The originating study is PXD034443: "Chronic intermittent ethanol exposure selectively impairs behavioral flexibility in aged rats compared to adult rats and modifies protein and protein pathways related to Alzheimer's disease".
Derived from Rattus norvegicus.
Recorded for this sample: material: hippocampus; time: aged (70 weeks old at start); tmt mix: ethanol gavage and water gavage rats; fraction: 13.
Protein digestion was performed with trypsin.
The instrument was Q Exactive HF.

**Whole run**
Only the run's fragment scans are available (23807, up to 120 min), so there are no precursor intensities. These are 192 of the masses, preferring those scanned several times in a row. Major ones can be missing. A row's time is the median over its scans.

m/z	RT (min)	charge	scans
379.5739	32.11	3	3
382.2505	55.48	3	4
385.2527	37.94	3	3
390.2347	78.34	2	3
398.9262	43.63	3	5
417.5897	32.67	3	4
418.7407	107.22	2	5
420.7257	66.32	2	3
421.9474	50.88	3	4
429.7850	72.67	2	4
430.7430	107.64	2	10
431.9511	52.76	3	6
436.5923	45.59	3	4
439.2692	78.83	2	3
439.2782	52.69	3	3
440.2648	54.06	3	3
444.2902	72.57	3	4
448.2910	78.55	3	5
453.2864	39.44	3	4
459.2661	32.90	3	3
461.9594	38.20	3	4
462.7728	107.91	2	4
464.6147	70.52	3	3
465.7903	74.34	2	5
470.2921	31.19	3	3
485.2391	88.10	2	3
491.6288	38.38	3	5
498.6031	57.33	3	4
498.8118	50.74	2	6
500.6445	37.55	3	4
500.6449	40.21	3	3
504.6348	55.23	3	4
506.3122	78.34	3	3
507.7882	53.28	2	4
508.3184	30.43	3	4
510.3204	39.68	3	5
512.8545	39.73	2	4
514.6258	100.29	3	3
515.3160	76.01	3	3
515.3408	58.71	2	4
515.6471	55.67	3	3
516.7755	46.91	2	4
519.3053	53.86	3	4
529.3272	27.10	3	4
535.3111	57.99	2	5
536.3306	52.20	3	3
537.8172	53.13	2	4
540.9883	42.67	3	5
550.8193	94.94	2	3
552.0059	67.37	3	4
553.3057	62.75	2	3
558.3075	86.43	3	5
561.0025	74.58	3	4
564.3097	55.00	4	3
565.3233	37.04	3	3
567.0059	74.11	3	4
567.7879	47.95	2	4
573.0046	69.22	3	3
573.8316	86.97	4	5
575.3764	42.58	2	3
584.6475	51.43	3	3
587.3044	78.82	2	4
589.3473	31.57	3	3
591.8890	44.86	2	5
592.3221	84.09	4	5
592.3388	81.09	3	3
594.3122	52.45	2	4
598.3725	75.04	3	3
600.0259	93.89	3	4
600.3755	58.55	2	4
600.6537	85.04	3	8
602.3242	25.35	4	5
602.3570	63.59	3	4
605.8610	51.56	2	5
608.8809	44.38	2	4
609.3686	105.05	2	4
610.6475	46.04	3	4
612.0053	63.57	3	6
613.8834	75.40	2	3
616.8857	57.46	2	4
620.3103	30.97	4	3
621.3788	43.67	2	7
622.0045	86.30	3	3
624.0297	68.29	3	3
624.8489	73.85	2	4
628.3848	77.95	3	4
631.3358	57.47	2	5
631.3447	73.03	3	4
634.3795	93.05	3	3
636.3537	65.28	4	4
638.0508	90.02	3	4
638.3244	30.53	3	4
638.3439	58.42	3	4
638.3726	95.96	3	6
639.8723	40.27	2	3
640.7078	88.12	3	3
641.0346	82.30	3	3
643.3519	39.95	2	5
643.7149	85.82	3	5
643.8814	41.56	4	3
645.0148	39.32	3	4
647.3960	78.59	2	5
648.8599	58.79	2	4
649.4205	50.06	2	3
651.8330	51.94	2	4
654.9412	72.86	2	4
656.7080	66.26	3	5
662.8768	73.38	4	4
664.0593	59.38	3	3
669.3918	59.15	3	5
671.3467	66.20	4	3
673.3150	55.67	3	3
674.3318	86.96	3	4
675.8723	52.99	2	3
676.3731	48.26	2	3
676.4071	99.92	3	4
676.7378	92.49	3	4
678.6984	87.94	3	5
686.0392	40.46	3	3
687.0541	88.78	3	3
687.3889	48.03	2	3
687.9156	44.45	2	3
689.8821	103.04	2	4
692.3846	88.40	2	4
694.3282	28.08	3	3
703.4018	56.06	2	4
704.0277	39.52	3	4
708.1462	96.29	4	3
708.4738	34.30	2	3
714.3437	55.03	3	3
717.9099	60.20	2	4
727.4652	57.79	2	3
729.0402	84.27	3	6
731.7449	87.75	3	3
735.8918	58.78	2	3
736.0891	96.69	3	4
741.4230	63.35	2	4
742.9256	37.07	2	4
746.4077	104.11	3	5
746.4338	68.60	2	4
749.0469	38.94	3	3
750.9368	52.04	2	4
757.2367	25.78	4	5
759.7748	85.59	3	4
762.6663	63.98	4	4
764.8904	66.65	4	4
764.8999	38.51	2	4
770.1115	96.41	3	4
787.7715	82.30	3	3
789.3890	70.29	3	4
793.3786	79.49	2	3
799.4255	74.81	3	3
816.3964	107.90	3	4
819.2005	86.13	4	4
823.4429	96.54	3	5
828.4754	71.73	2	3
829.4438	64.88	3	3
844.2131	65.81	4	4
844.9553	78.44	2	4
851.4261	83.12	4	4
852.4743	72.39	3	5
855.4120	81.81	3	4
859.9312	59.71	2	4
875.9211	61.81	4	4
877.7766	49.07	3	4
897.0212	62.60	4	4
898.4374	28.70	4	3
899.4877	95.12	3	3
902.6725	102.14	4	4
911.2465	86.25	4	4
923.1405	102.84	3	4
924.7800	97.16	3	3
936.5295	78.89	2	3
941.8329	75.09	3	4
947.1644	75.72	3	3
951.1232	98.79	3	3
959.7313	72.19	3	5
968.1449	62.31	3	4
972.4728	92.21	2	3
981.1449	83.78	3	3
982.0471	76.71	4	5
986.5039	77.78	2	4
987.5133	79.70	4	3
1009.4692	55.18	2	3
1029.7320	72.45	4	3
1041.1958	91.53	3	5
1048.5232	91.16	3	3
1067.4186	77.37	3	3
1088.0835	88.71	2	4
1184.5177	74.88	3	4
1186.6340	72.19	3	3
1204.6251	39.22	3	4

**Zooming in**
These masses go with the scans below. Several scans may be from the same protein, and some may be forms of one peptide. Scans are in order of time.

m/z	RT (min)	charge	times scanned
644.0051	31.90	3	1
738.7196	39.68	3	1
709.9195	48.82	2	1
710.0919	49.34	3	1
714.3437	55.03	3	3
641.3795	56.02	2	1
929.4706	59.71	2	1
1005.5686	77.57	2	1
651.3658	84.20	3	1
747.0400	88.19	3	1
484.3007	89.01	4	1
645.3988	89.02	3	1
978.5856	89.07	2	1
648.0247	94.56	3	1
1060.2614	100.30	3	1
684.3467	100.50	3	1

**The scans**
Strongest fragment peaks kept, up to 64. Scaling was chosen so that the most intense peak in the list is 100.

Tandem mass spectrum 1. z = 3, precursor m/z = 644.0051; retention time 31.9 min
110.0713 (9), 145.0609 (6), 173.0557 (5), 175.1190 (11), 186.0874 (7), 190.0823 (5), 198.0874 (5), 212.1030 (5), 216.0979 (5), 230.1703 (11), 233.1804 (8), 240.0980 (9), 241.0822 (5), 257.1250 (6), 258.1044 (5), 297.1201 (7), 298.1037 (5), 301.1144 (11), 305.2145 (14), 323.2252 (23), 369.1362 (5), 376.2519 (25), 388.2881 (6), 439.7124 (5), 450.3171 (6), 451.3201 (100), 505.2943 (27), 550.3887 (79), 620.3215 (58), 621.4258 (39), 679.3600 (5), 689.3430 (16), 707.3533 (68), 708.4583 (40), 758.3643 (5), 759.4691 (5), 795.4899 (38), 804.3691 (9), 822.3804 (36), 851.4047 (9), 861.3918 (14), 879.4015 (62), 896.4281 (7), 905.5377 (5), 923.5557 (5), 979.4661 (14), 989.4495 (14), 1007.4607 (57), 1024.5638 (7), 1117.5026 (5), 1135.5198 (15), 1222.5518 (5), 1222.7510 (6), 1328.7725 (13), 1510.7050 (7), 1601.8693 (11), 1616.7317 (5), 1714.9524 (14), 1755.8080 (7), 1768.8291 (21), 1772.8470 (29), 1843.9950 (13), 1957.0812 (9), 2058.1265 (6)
Peak annotations: 451.3201 [y1]; 550.3887 [y2]; 621.4258 [y3]; 708.4583 [y4]; 795.4899 [y5]; 923.5557 [y6]; 376.2519 [b1]; 505.2943 [b2]; 620.3215 [b3]; 707.3533 [b4]; 822.3804 [b5]; 879.4015 [b6]; 1007.4607 [b7]; 1135.5198 [b8]; 1222.5518 [b9]; 905.5377 [y6-18]; 689.3430 [b4-18]; 804.3691 [b5-18]; 861.3918 [b6-18]; 989.4495 [b7-18]; 1117.5026 [b8-18]; 679.3600 [a4]; 851.4047 [a6]; 979.4661 [a7]; 145.0609 [int. DG-28]; 173.0557 [int. DG]; 186.0874 [int. GQ]; 198.0874 [int. QS-18]; 216.0979 [int. QS]; 257.1250 [int. QQ]; 301.1144 [int. DGQ]; 305.2145 [intact tag]
Match: [+304.2071]-AEN[+0.9840]SDGQQSSAVK[+304.2071]
Confidence in the match: 99%

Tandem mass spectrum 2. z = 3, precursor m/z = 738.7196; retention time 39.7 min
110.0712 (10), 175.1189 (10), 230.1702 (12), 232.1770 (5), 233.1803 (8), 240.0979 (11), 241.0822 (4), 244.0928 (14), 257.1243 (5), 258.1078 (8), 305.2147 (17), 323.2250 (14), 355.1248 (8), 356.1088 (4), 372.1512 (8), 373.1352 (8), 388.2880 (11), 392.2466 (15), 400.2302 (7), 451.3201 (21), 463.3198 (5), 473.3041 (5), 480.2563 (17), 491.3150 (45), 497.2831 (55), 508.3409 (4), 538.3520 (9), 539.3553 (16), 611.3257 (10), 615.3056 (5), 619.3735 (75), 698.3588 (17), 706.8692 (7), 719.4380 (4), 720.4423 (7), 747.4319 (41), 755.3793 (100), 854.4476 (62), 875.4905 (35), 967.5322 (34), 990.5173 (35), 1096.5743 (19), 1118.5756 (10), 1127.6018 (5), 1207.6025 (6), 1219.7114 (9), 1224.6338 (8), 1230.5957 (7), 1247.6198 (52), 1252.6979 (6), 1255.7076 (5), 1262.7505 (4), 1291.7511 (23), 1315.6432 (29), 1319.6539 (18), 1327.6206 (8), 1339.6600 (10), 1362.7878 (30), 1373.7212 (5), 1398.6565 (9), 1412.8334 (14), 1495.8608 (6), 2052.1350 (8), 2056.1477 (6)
Peak annotations: 175.1189 [y1]; 400.2302 [y3]; 497.2831 [y4]; 611.3257 [y5]; 698.3588 [y6]; 755.3793 [y7]; 854.4476 [y8]; 967.5322 [y9]; 1096.5743 [y10]; 1224.6338 [y11]; 1339.6600 [y12]; 392.2466 [b1]; 491.3150 [b2]; 619.3735 [b3]; 747.4319 [b4]; 875.4905 [b5]; 990.5173 [b6]; 1118.5756 [b7]; 1247.6198 [b8]; 480.2563 [y4-17]; 1207.6025 [y11-17]; 473.3041 [b2-18]; 1230.5957 [b8-17]; 463.3198 [a2]; 719.4380 [a4]; 240.0979 [int. QE-18]; 244.0928 [int. QD]; 257.1243 [int. QQ]; 258.1078 [int. QE]; 355.1248 [int. DQE-18]; 372.1512 [int. QQD]; 373.1352 [int. DQE]; 305.2147 [intact tag]
Match: [+304.2071]-SVQQQDQELVGSNPPQR
Confidence in the match: 99%

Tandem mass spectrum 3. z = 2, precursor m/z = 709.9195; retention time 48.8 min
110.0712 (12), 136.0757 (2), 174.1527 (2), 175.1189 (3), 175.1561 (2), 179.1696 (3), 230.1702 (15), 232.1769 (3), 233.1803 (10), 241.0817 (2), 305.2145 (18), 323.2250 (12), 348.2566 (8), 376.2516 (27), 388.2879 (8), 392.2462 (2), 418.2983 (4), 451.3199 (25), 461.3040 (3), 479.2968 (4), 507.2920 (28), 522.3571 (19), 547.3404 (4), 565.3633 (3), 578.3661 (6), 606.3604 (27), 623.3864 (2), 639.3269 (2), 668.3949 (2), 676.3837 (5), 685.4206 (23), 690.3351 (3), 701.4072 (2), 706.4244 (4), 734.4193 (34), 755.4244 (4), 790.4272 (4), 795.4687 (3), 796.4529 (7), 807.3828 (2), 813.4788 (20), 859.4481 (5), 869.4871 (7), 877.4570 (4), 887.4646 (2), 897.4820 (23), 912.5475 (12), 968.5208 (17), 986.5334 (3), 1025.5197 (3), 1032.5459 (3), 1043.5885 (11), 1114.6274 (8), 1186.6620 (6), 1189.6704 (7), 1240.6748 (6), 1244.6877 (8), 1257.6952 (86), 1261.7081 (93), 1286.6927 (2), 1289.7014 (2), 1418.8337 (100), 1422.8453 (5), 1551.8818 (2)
Peak annotations: 451.3199 [y1]; 522.3571 [y2]; 685.4206 [y3]; 813.4788 [y4]; 912.5475 [y5]; 1043.5885 [y6]; 376.2516 [b1]; 507.2920 [b2]; 606.3604 [b3]; 734.4193 [b4]; 897.4820 [b5]; 968.5208 [b6]; 668.3949 [y3-17]; 795.4687 [y4-18]; 796.4529 [y4-17]; 348.2566 [a1]; 479.2968 [a2]; 578.3661 [a3]; 706.4244 [a4]; 869.4871 [a5]; 701.4072 [p-17^2]; 1418.8337 [p]; 136.0757 [Imm-Y]; 305.2145 [intact tag]
Match: [+304.2071]-AMVQYAK[+304.2071]
Confidence in the match: 99%

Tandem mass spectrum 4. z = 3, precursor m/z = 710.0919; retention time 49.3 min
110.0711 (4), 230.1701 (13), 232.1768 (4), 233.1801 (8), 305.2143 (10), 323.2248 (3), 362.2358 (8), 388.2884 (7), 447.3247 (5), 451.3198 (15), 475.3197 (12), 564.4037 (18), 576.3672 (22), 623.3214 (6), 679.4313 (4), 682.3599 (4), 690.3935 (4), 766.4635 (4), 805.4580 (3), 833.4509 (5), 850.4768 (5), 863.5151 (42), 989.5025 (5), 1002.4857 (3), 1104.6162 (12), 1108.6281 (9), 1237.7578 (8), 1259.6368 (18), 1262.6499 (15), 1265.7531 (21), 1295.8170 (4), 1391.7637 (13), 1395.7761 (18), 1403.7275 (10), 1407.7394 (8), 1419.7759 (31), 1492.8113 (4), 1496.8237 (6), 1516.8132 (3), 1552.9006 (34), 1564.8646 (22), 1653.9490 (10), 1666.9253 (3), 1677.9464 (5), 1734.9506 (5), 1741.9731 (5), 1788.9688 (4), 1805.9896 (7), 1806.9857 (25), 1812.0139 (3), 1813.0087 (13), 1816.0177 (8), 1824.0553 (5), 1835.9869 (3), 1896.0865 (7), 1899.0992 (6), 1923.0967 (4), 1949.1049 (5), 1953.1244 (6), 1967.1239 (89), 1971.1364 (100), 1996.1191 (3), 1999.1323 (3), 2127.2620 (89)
Peak annotations: 451.3198 [y1]; 564.4037 [y2]; 679.4313 [y3]; 766.4635 [y4]; 863.5151 [y5]; 1295.8170 [y6]; 1552.9006 [y8]; 1653.9490 [y9]; 362.2358 [b1]; 475.3197 [b2]; 576.3672 [b3]; 833.4509 [b5]; 1265.7531 [b6]; 1564.8646 [b9]; 1677.9464 [b10]; 447.3247 [a2]; 805.4580 [a5]; 1237.7578 [a6]; 690.3935 [int. PC[+57.0215]K[+304.2071]]; 989.5025 [int. PC[+57.0215]K[+304.2071]PSD]; 305.2143 [intact tag]
Match: [+304.2071]-GITPC[+57.0215]K[+304.2071]PSDIK[+304.2071]
Confidence in the match: 99%

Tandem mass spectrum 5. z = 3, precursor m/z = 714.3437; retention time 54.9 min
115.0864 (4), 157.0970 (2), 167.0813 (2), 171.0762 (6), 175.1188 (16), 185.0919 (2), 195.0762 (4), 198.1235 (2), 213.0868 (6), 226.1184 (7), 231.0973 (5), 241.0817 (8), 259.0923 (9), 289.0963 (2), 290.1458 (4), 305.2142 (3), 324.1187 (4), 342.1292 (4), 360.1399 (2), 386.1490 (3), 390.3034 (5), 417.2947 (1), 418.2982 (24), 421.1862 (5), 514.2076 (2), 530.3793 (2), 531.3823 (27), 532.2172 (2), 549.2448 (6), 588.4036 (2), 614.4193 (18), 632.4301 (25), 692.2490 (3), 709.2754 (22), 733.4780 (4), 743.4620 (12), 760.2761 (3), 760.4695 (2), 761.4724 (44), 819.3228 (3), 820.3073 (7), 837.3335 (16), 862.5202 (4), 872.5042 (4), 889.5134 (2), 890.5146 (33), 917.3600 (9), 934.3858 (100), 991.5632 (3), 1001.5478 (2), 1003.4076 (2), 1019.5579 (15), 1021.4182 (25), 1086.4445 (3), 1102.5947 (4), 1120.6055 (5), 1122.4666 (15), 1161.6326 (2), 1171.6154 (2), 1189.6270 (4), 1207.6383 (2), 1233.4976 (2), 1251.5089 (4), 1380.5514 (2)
Peak annotations: 175.1188 [y1]; 290.1458 [y2]; 421.1862 [y3]; 549.2448 [y4]; 709.2754 [y5]; 837.3335 [y6]; 934.3858 [y7]; 1021.4182 [y8]; 1122.4666 [y9]; 1251.5089 [y10]; 1380.5514 [y11]; 418.2982 [b1]; 531.3823 [b2]; 632.4301 [b3]; 761.4724 [b4]; 890.5146 [b5]; 1019.5579 [b6]; 1120.6055 [b7]; 1207.6383 [b8]; 532.2172 [y4-17]; 692.2490 [y5-17]; 819.3228 [y6-18]; 820.3073 [y6-17]; 917.3600 [y7-17]; 1003.4076 [y8-18]; 1233.4976 [y10-18]; 614.4193 [b3-18]; 743.4620 [b4-18]; 872.5042 [b5-18]; 1001.5478 [b6-18]; 1102.5947 [b7-18]; 1189.6270 [b8-18]; 390.3034 [a1]; 733.4780 [a4]; 862.5202 [a5]; 991.5632 [a6]; 157.0970 [int. SP-28]; 167.0813 [int. SP-18]; 185.0919 [int. SP]; 198.1235 [int. PQ-28]; 213.0868 [int. TE-18]; 226.1184 [int. PQ]; 231.0973 [int. TE]; 241.0817 [int. EE-18]; 259.0923 [int. EE]; 289.0963 [int. QC[+57.0215]]; 342.1292 [int. TEE-18]; 360.1399 [int. TEE]; 386.1490 [int. PQC[+57.0215]]; 514.2076 [int. PQC[+57.0215]Q]; 760.2761 [int. PQC[+57.0215]QMD]; 305.2142 [intact tag]
Match: [+304.2071]-ILTEEETSPQC[+57.0215]QMDR
Confidence in the match: 99%

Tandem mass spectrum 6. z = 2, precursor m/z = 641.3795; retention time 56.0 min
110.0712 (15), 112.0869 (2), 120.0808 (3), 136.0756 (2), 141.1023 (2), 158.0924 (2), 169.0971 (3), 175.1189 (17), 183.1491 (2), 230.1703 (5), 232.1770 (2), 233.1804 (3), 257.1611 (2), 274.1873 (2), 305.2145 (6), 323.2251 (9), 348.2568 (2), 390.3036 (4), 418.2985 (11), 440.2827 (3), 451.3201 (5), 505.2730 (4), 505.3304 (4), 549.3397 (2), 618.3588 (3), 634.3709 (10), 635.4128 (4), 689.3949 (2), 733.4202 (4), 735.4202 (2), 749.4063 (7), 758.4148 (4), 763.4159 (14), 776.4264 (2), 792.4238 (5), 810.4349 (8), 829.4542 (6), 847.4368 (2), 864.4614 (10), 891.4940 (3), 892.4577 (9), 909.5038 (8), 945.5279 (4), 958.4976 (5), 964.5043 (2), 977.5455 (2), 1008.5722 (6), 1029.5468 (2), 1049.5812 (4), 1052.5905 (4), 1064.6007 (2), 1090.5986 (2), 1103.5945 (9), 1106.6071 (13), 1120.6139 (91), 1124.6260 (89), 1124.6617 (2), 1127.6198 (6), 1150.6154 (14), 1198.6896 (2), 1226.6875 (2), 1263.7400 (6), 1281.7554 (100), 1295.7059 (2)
Peak annotations: 175.1189 [y1]; 274.1873 [y2]; 733.4202 [y7]; 864.4614 [y8]; 418.2985 [b1]; 549.3397 [b2]; 810.4349 [b5]; 909.5038 [b6]; 1008.5722 [b7]; 158.0924 [y1-17]; 257.1611 [y2-17]; 847.4368 [y8-17]; 618.3588 [b3-18]; 792.4238 [b5-18]; 891.4940 [b6-18]; 390.3036 [a1]; 1281.7554 [p]; 112.0869 [Imm-R-17]; 305.2145 [intact tag]
Match: [+304.2071]-LMSSSVVVR
Confidence in the match: 99%

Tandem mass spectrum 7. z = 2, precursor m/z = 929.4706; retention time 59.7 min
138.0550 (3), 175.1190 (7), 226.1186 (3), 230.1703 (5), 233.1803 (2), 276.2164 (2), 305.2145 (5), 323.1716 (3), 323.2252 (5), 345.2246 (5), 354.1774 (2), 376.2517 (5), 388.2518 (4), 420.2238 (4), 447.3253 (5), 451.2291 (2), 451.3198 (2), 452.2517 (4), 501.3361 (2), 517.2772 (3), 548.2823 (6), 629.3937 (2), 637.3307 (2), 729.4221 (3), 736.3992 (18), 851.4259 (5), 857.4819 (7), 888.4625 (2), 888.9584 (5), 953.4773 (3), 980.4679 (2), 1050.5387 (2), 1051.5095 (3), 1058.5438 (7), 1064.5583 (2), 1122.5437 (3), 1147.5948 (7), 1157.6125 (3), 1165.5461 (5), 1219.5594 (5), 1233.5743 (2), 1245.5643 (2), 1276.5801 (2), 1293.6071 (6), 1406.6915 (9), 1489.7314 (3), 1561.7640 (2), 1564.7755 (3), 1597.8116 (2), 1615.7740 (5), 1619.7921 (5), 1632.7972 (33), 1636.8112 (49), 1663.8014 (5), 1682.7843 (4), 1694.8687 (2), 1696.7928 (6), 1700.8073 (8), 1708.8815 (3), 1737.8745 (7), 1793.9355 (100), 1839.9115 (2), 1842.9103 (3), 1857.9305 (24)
Peak annotations: 175.1190 [y1]; 345.2246 [y3]; 637.3307 [y5]; 736.3992 [y6]; 851.4259 [y7]; 980.4679 [y8]; 1051.5095 [y9]; 1165.5461 [y10]; 1293.6071 [y11]; 1406.6915 [y12]; 452.2517 [b1]; 1122.5437 [b7]; 1276.5801 [y11-17]; 501.3361 [b2-64]; 629.3937 [b3-64]; 1058.5438 [b7-64]; 1157.6125 [b8-64]; 1857.9305 [p]; 305.2145 [intact tag]
Match: [+304.2071]-M[+15.9949]IQNAEDVYEAVR
Confidence in the match: 99%

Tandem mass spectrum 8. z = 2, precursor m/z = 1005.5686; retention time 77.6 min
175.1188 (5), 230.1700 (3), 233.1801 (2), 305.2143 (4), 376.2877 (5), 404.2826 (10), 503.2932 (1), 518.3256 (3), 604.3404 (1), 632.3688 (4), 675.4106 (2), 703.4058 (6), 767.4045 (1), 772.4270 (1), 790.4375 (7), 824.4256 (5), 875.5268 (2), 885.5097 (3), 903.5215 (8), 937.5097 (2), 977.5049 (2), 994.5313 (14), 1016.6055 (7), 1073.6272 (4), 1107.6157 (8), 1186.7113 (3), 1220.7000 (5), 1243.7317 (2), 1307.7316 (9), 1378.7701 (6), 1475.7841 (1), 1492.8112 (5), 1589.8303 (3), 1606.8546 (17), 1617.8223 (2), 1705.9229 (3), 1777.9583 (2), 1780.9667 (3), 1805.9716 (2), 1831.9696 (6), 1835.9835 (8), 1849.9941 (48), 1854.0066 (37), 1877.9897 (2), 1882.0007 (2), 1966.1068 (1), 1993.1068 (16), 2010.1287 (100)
Peak annotations: 175.1188 [y1]; 503.2932 [y4]; 604.3404 [y5]; 767.4045 [y6]; 824.4256 [y7]; 937.5097 [y8]; 994.5313 [y9]; 1107.6157 [y10]; 1220.7000 [y11]; 1307.7316 [y12]; 1378.7701 [y13]; 1492.8112 [y14]; 1606.8546 [y15]; 404.2826 [b1]; 518.3256 [b2]; 632.3688 [b3]; 703.4058 [b4]; 790.4375 [b5]; 903.5215 [b6]; 1016.6055 [b7]; 1073.6272 [b8]; 1186.7113 [b9]; 1243.7317 [b10]; 977.5049 [y9-17]; 1475.7841 [y14-17]; 1589.8303 [y15-17]; 772.4270 [b5-18]; 885.5097 [b6-18]; 376.2877 [a1]; 675.4106 [a4]; 875.5268 [a6]; 2010.1287 [p]; 305.2143 [intact tag]
Match: [+304.2071]-VNNASLIGLGYTQSLR
Confidence in the match: 99%

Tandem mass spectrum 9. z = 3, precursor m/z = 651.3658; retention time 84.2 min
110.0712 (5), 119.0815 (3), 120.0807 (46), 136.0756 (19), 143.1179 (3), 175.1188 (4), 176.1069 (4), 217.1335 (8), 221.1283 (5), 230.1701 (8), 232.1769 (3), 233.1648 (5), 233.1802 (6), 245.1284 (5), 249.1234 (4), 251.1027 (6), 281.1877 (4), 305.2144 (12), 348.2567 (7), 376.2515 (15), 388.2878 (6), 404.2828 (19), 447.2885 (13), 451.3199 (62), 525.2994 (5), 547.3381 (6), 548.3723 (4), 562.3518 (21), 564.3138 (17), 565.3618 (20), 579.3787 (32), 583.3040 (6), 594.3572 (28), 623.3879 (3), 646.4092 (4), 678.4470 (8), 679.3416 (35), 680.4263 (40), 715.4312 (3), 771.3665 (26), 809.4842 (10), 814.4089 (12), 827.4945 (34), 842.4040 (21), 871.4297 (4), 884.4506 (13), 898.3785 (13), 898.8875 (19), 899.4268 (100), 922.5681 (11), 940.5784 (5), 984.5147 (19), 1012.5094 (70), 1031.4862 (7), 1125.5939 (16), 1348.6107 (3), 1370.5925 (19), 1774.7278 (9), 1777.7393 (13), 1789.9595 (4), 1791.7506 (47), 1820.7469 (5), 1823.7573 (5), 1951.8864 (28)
Peak annotations: 451.3199 [y1]; 579.3787 [y2]; 680.4263 [y3]; 827.4945 [y4]; 940.5784 [y5]; 404.2828 [b1]; 564.3138 [b2]; 679.3416 [b3]; 842.4040 [b4]; 899.4268 [b5]; 1012.5094 [b6]; 1125.5939 [b7]; 562.3518 [y2-17]; 809.4842 [y4-18]; 922.5681 [y5-18]; 547.3381 [y7-17^2]; 814.4089 [a4]; 871.4297 [a5]; 984.5147 [a6]; 221.1283 [int. FT-28]; 249.1234 [int. FT]; 120.0807 [Imm-F]; 136.0756 [Imm-Y]; 305.2144 [intact tag]
Match: [+304.2071]-VC[+57.0215]N[+0.9840]YGLIFTQK[+304.2071]
Confidence in the match: 99%

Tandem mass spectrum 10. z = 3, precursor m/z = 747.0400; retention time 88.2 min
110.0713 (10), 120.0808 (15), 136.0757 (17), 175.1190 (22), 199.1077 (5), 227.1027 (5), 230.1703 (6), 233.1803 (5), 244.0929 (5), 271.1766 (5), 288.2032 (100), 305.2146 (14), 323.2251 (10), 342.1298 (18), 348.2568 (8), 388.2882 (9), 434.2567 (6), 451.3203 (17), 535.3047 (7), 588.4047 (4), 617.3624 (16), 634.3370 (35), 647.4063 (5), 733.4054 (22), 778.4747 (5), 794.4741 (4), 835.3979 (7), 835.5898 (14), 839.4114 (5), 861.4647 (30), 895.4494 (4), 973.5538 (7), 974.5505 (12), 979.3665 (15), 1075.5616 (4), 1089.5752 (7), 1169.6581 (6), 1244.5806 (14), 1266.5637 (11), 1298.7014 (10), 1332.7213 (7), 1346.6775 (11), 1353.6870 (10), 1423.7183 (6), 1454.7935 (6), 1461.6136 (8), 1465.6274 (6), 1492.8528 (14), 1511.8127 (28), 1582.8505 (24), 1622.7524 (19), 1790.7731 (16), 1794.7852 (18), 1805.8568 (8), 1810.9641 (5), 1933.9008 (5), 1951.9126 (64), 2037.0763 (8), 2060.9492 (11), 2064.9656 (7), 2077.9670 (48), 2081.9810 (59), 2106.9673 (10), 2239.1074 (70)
Peak annotations: 175.1190 [y1]; 288.2032 [y2]; 617.3624 [y5]; 895.4494 [y7]; 1266.5637 [y10]; 1805.8568 [y15]; 434.2567 [b1]; 535.3047 [b2]; 973.5538 [b6]; 1622.7524 [b11]; 1951.9126 [b14]; 271.1766 [y2-17]; 1933.9008 [b14-18]; 2239.1074 [p]; 136.0757 [Imm-Y]; 305.2146 [intact tag]
Match: [+304.2071]-ETPILDGYEYDITDLR with a sodium ion in place of a proton (+21.982 Da) (unlocalised)
Confidence in the match: 40%

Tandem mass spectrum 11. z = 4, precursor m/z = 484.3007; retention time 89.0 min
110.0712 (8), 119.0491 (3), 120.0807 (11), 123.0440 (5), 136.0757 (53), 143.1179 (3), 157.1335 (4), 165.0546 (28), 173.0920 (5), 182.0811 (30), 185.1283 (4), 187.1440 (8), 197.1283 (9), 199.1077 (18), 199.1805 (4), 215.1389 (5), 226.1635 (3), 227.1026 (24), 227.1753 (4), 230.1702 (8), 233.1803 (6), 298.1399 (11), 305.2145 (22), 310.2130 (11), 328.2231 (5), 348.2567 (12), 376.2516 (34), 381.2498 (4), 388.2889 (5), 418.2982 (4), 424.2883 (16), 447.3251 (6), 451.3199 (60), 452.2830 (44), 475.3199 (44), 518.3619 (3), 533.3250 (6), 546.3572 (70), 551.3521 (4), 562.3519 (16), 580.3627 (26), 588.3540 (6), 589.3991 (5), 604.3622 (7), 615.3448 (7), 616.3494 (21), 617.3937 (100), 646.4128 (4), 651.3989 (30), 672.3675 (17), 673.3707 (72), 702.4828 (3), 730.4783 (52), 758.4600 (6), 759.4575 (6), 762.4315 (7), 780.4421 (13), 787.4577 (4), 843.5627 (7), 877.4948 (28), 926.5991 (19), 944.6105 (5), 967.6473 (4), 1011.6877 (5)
Peak annotations: 451.3199 [y1]; 226.1635 [y1^2]; 580.3627 [y2]; 651.3989 [y3]; 780.4421 [y4]; 877.4948 [y5]; 376.2516 [b1]; 475.3199 [b2]; 546.3572 [b3]; 617.3937 [b4]; 730.4783 [b5]; 843.5627 [b6]; 944.6105 [b7]; 562.3519 [y2-18]; 762.4315 [y4-18]; 926.5991 [b7-18]; 348.2567 [a1]; 447.3251 [a2]; 518.3619 [a3]; 589.3991 [a4]; 702.4828 [a5]; 157.1335 [int. AL-28]; 185.1283 [int. AL]; 187.1440 [int. LT-28]; 197.1283 [int. LT-18]; 199.1077 [int. PE-28]; 199.1805 [int. LL-28]; 215.1389 [int. LT]; 227.1026 [int. PE]; 227.1753 [int. LL]; 298.1399 [int. PEA]; 310.2130 [int. LLT-18]; 328.2231 [int. LLT]; 305.2145 [intact tag]
Match: [+304.2071]-AVAALLTIPEAEK[+304.2071]
Confidence in the match: 99%

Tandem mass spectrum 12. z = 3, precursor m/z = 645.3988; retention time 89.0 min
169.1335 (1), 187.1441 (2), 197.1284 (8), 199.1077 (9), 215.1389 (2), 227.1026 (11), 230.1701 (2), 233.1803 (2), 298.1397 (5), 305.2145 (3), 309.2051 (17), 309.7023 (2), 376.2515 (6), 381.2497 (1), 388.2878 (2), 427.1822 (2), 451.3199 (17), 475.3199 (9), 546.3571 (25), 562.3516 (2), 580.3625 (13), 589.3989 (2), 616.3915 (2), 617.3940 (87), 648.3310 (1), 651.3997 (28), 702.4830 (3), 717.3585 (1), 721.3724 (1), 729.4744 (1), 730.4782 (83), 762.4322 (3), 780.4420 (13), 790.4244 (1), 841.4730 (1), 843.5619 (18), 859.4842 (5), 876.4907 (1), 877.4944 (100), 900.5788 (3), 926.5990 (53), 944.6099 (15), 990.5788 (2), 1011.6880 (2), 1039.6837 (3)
Same neutral mass as scan 11, at another charge and at about the same time. Shared peaks include that scan's b5, b6, b7, y1, y2, y3, y4 and y5.
Peak annotations: 451.3199 [y1]; 580.3625 [y2]; 651.3997 [y3]; 780.4420 [y4]; 877.4944 [y5]; 990.5788 [y6]; 376.2515 [b1]; 475.3199 [b2]; 546.3571 [b3]; 617.3940 [b4]; 730.4782 [b5]; 843.5619 [b6]; 944.6099 [b7]; 562.3516 [y2-18]; 762.4322 [y4-18]; 859.4842 [y5-18]; 926.5990 [b7-18]; 1039.6837 [b8-18]; 589.3989 [a4]; 702.4830 [a5]; 187.1441 [int. LT-28]; 197.1284 [int. LT-18]; 199.1077 [int. PE-28]; 215.1389 [int. LT]; 227.1026 [int. PE]; 298.1397 [int. PEA]; 427.1822 [int. PEAE]; 305.2145 [intact tag]
Match: [+304.2071]-AVAALLTIPEAEK[+304.2071]
Confidence in the match: 99%

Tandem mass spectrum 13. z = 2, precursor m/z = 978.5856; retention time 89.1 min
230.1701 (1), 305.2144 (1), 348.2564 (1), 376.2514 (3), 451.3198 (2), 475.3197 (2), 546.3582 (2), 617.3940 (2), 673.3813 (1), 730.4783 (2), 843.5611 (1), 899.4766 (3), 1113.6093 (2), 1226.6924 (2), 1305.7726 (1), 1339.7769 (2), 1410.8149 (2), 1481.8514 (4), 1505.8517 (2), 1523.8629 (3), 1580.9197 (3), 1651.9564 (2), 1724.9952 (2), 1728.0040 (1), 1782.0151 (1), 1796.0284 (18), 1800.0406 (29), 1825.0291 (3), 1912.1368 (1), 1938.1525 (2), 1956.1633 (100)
Against scan 12, the neutral mass is about 21.98 Da heavier. The peaks in common include that scan's b1, b2, b3, b4, b5, b6 and y1. Moved by the same mass: that scan's y5 to 899.4766.
Peak annotations: 451.3198 [y1]; 899.4766 [y5]; 1113.6093 [y7]; 1226.6924 [y8]; 1339.7769 [y9]; 1410.8149 [y10]; 1481.8514 [y11]; 1580.9197 [y12]; 376.2514 [b1]; 475.3197 [b2]; 546.3582 [b3]; 617.3940 [b4]; 730.4783 [b5]; 843.5611 [b6]; 1305.7726 [b10]; 1505.8517 [b12]; 348.2564 [a1]; 1956.1633 [p]; 305.2144 [intact tag]
Match: [+304.2071]-AVAALLTIPEAEK[+304.2071] plus a sodium ion in place of a proton (+21.982 Da), site not determined
Confidence in the match: 90%

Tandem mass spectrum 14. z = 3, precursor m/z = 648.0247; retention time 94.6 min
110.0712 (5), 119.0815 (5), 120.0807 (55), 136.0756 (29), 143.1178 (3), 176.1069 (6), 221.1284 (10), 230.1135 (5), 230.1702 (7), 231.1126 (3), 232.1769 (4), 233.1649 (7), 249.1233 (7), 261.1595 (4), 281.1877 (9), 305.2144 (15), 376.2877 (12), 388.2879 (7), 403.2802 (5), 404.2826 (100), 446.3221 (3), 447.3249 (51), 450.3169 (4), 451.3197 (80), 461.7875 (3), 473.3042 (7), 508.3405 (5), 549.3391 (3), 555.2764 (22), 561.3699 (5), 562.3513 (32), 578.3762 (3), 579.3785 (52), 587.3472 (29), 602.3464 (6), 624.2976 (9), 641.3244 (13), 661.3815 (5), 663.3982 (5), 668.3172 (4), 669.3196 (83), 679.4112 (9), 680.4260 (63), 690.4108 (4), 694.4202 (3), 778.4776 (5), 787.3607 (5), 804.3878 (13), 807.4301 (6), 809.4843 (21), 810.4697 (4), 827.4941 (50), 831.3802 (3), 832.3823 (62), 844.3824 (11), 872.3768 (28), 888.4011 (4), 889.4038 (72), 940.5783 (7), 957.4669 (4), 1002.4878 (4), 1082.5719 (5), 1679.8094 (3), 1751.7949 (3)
Relative to scan 9, the neutral mass is about 10.02 Da lighter. Recurring here: scan 9's b1, y1, y2, y3, y4 and y5. Moved by the same mass: that scan's b3 to 669.3196, b4 to 832.3823, b5 to 889.4038, b6 to 1002.4878.
Peak annotations: 451.3197 [y1]; 579.3785 [y2]; 680.4260 [y3]; 827.4941 [y4]; 940.5783 [y5]; 404.2826 [b1]; 555.2764 [b2]; 669.3196 [b3]; 832.3823 [b4]; 889.4038 [b5]; 1002.4878 [b6]; 561.3699 [y2-18]; 562.3513 [y2-17]; 663.3982 [y3-17]; 809.4843 [y4-18]; 810.4697 [y4-17]; 461.7875 [y5-18^2]; 872.3768 [b5-17]; 376.2877 [a1]; 641.3244 [a3]; 804.3878 [a4]; 221.1284 [int. FT-28]; 230.1135 [int. TQ]; 231.1126 [int. FT-18]; 233.1649 [int. IF-28]; 249.1233 [int. FT]; 261.1595 [int. IF]; 120.0807 [Imm-F]; 136.0756 [Imm-Y]; 305.2144 [intact tag]
Match: [+304.2071]-VC[+47.9847]NYGLIFTQK[+304.2071]
Confidence in the match: 90%

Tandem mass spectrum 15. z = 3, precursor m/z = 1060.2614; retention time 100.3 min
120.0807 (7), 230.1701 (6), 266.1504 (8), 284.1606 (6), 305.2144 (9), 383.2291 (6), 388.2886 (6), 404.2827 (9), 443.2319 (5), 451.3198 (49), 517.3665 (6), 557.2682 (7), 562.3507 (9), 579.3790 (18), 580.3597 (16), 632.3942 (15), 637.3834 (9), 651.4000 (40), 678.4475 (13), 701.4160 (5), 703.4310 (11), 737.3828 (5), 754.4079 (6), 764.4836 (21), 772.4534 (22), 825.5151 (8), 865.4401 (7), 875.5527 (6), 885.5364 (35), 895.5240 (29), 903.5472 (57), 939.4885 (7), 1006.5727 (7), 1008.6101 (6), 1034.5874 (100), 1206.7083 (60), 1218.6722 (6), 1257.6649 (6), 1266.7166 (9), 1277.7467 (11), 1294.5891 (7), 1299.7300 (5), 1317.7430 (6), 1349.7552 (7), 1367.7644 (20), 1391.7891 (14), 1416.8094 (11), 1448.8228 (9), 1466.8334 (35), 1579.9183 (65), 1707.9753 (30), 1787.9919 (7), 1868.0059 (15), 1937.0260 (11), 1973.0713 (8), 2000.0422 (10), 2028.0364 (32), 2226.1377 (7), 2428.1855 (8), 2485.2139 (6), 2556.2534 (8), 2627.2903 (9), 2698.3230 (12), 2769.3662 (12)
Peak annotations: 451.3198 [y1]; 580.3597 [y2]; 651.4000 [y3]; 764.4836 [y4]; 895.5240 [y5]; 1008.6101 [y6]; 1206.7083 [y8]; 1277.7467 [y9]; 1391.7891 [y10]; 404.2827 [b1]; 517.3665 [b2]; 632.3942 [b3]; 703.4310 [b4]; 903.5472 [b6]; 1034.5874 [b7]; 1218.6722 [b9]; 1317.7430 [b10]; 1416.8094 [b11]; 1787.9919 [b15]; 1973.0713 [b17]; 562.3507 [y2-18]; 772.4534 [b5-18]; 885.5364 [b6-18]; 1299.7300 [b10-18]; 875.5527 [a6]; 266.1504 [int. PSV-18]; 284.1606 [int. PSV]; 383.2291 [int. PSVV]; 443.2319 [int. PTIM]; 305.2144 [intact tag]
Match: [+304.2071]-VIDASIMPSVVSGNLNAPTIMIAEK[+304.2071]
Confidence in the match: 99%
Another precursor seems to contribute: [+304.2071]-SRPVFDFLTVLQC[+57.0215]C[+57.0215]PTSDGAAAAIVSSEEFVQK[+304.2071] (4+, m/z 1060.30): 579.3790 [y2]; 678.4475 [y3]; 825.5151 [y4]; 1257.6649 [y8]; 1266.7166 [b8]; 1367.7644 [b9]; 1466.8334 [b10]; 1579.9183 [b11]; 1707.9753 [b12]; 1868.0059 [b13]; 2028.0364 [b14]; 2226.1377 [b16]; 2428.1855 [b18]; 2485.2139 [b19]; 2556.2534 [b20]; 2627.2903 [b21]; 2698.3230 [b22]; 2769.3662 [b23]

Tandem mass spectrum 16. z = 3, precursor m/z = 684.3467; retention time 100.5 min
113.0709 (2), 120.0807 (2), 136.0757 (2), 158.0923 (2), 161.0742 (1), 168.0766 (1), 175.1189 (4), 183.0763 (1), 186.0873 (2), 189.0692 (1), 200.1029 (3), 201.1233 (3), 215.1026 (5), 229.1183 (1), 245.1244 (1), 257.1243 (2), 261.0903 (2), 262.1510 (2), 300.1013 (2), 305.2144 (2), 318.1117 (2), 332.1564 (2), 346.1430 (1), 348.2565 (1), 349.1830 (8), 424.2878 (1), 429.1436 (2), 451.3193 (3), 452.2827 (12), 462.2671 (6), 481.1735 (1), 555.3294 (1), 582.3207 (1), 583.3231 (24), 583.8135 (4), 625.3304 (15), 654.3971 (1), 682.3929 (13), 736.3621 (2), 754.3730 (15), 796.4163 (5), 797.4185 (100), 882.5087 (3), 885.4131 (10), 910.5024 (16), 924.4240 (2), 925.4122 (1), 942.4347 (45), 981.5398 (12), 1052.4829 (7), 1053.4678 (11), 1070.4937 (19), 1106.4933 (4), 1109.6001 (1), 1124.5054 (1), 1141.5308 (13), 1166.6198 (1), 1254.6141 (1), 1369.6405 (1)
Peak annotations: 175.1189 [y1]; 262.1510 [y2]; 349.1830 [y3]; 462.2671 [y4]; 625.3304 [y5]; 754.3730 [y6]; 885.4131 [y7]; 942.4347 [y8]; 1070.4937 [y9]; 1141.5308 [y10]; 1254.6141 [y11]; 1369.6405 [y12]; 452.2827 [b1]; 583.3231 [b2]; 682.3929 [b3]; 797.4185 [b4]; 910.5024 [b5]; 981.5398 [b6]; 1109.6001 [b7]; 1166.6198 [b8]; 158.0923 [y1-17]; 245.1244 [y2-17]; 332.1564 [y3-17]; 736.3621 [y6-18]; 924.4240 [y8-18]; 925.4122 [y8-17]; 1052.4829 [y9-18]; 1053.4678 [y9-17]; 1124.5054 [y10-17]; 424.2878 [a1]; 555.3294 [a2]; 654.3971 [a3]; 882.5087 [a5]; 161.0742 [int. GM-28]; 186.0873 [int. QG]; 189.0692 [int. GM]; 200.1029 [int. AQ]; 201.1233 [int. LS]; 215.1026 [int. VD]; 229.1183 [int. DI]; 257.1243 [int. AQG]; 261.0903 [int. ME]; 300.1013 [int. GME-18]; 318.1117 [int. GME]; 346.1430 [int. MVD]; 481.1735 [int. GMEY]; 120.0807 [Imm-F]; 136.0757 [Imm-Y]; 305.2144 [intact tag]
Match: [+304.2071]-FMVDIAQGMEYLSSR
Confidence in the match: 99%

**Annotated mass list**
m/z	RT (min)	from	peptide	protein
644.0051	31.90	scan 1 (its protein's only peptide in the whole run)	[+304.2071]-AEN[+0.9840]SDGQQSSAVK[+304.2071]	Chchd6 (rests on one peptide)
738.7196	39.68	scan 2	[+304.2071]-SVQQQDQELVGSNPPQR	Dpp6 (or a close relative)
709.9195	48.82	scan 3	[+304.2071]-AMVQYAK[+304.2071]	Bltp3b
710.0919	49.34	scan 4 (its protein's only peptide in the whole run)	[+304.2071]-GITPC[+57.0215]K[+304.2071]PSDIK[+304.2071]	Gnpat (rests on one peptide)
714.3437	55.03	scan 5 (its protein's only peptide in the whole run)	[+304.2071]-ILTEEETSPQC[+57.0215]QMDR	Nckipsd (rests on one peptide)
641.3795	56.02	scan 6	[+304.2071]-LMSSSVVVR	Bltp3b
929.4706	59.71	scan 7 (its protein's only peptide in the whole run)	[+304.2071]-M[+15.9949]IQNAEDVYEAVR	Htra2 (rests on one peptide)
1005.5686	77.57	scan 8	[+304.2071]-VNNASLIGLGYTQSLR	Vdac3
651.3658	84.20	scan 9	[+304.2071]-VC[+57.0215]N[+0.9840]YGLIFTQK[+304.2071]	Vdac3
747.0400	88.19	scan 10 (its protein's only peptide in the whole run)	[+304.2071]-ETPILDGYEYDITDLR and a sodium ion in place of a proton (+21.982 Da), position not fixed by the fragments (only a guess)	Astn1, if the peptide is right (rests on one peptide)
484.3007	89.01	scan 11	[+304.2071]-AVAALLTIPEAEK[+304.2071]	Cand1
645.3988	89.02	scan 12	[+304.2071]-AVAALLTIPEAEK[+304.2071]	Cand1
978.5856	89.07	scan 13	[+304.2071]-AVAALLTIPEAEK[+304.2071] and a sodium ion in place of a proton (+21.982 Da), position not fixed by the fragments	Cand1
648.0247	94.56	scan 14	[+304.2071]-VC[+47.9847]NYGLIFTQK[+304.2071]	Vdac3
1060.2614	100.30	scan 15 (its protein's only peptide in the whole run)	[+304.2071]-VIDASIMPSVVSGNLNAPTIMIAEK[+304.2071]	Chdh (rests on one peptide)
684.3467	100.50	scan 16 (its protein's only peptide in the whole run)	[+304.2071]-FMVDIAQGMEYLSSR	Mertk (rests on one peptide)

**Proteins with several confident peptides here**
- Scans 3 and 6: 2 peptides of Similar to CG31653-PA, isoform CRA_a (Bltp3b, A6IFS5). These scans cover residues 252-258 and 453-461 of its 1467 residues.
- Scans 8, 9 and 14: 2 peptides of Non-selective voltage-gated ion channel VDAC3 (Vdac3, Q9R1Z0). These scans cover residues 64-74 and 237-252 of its 283 residues.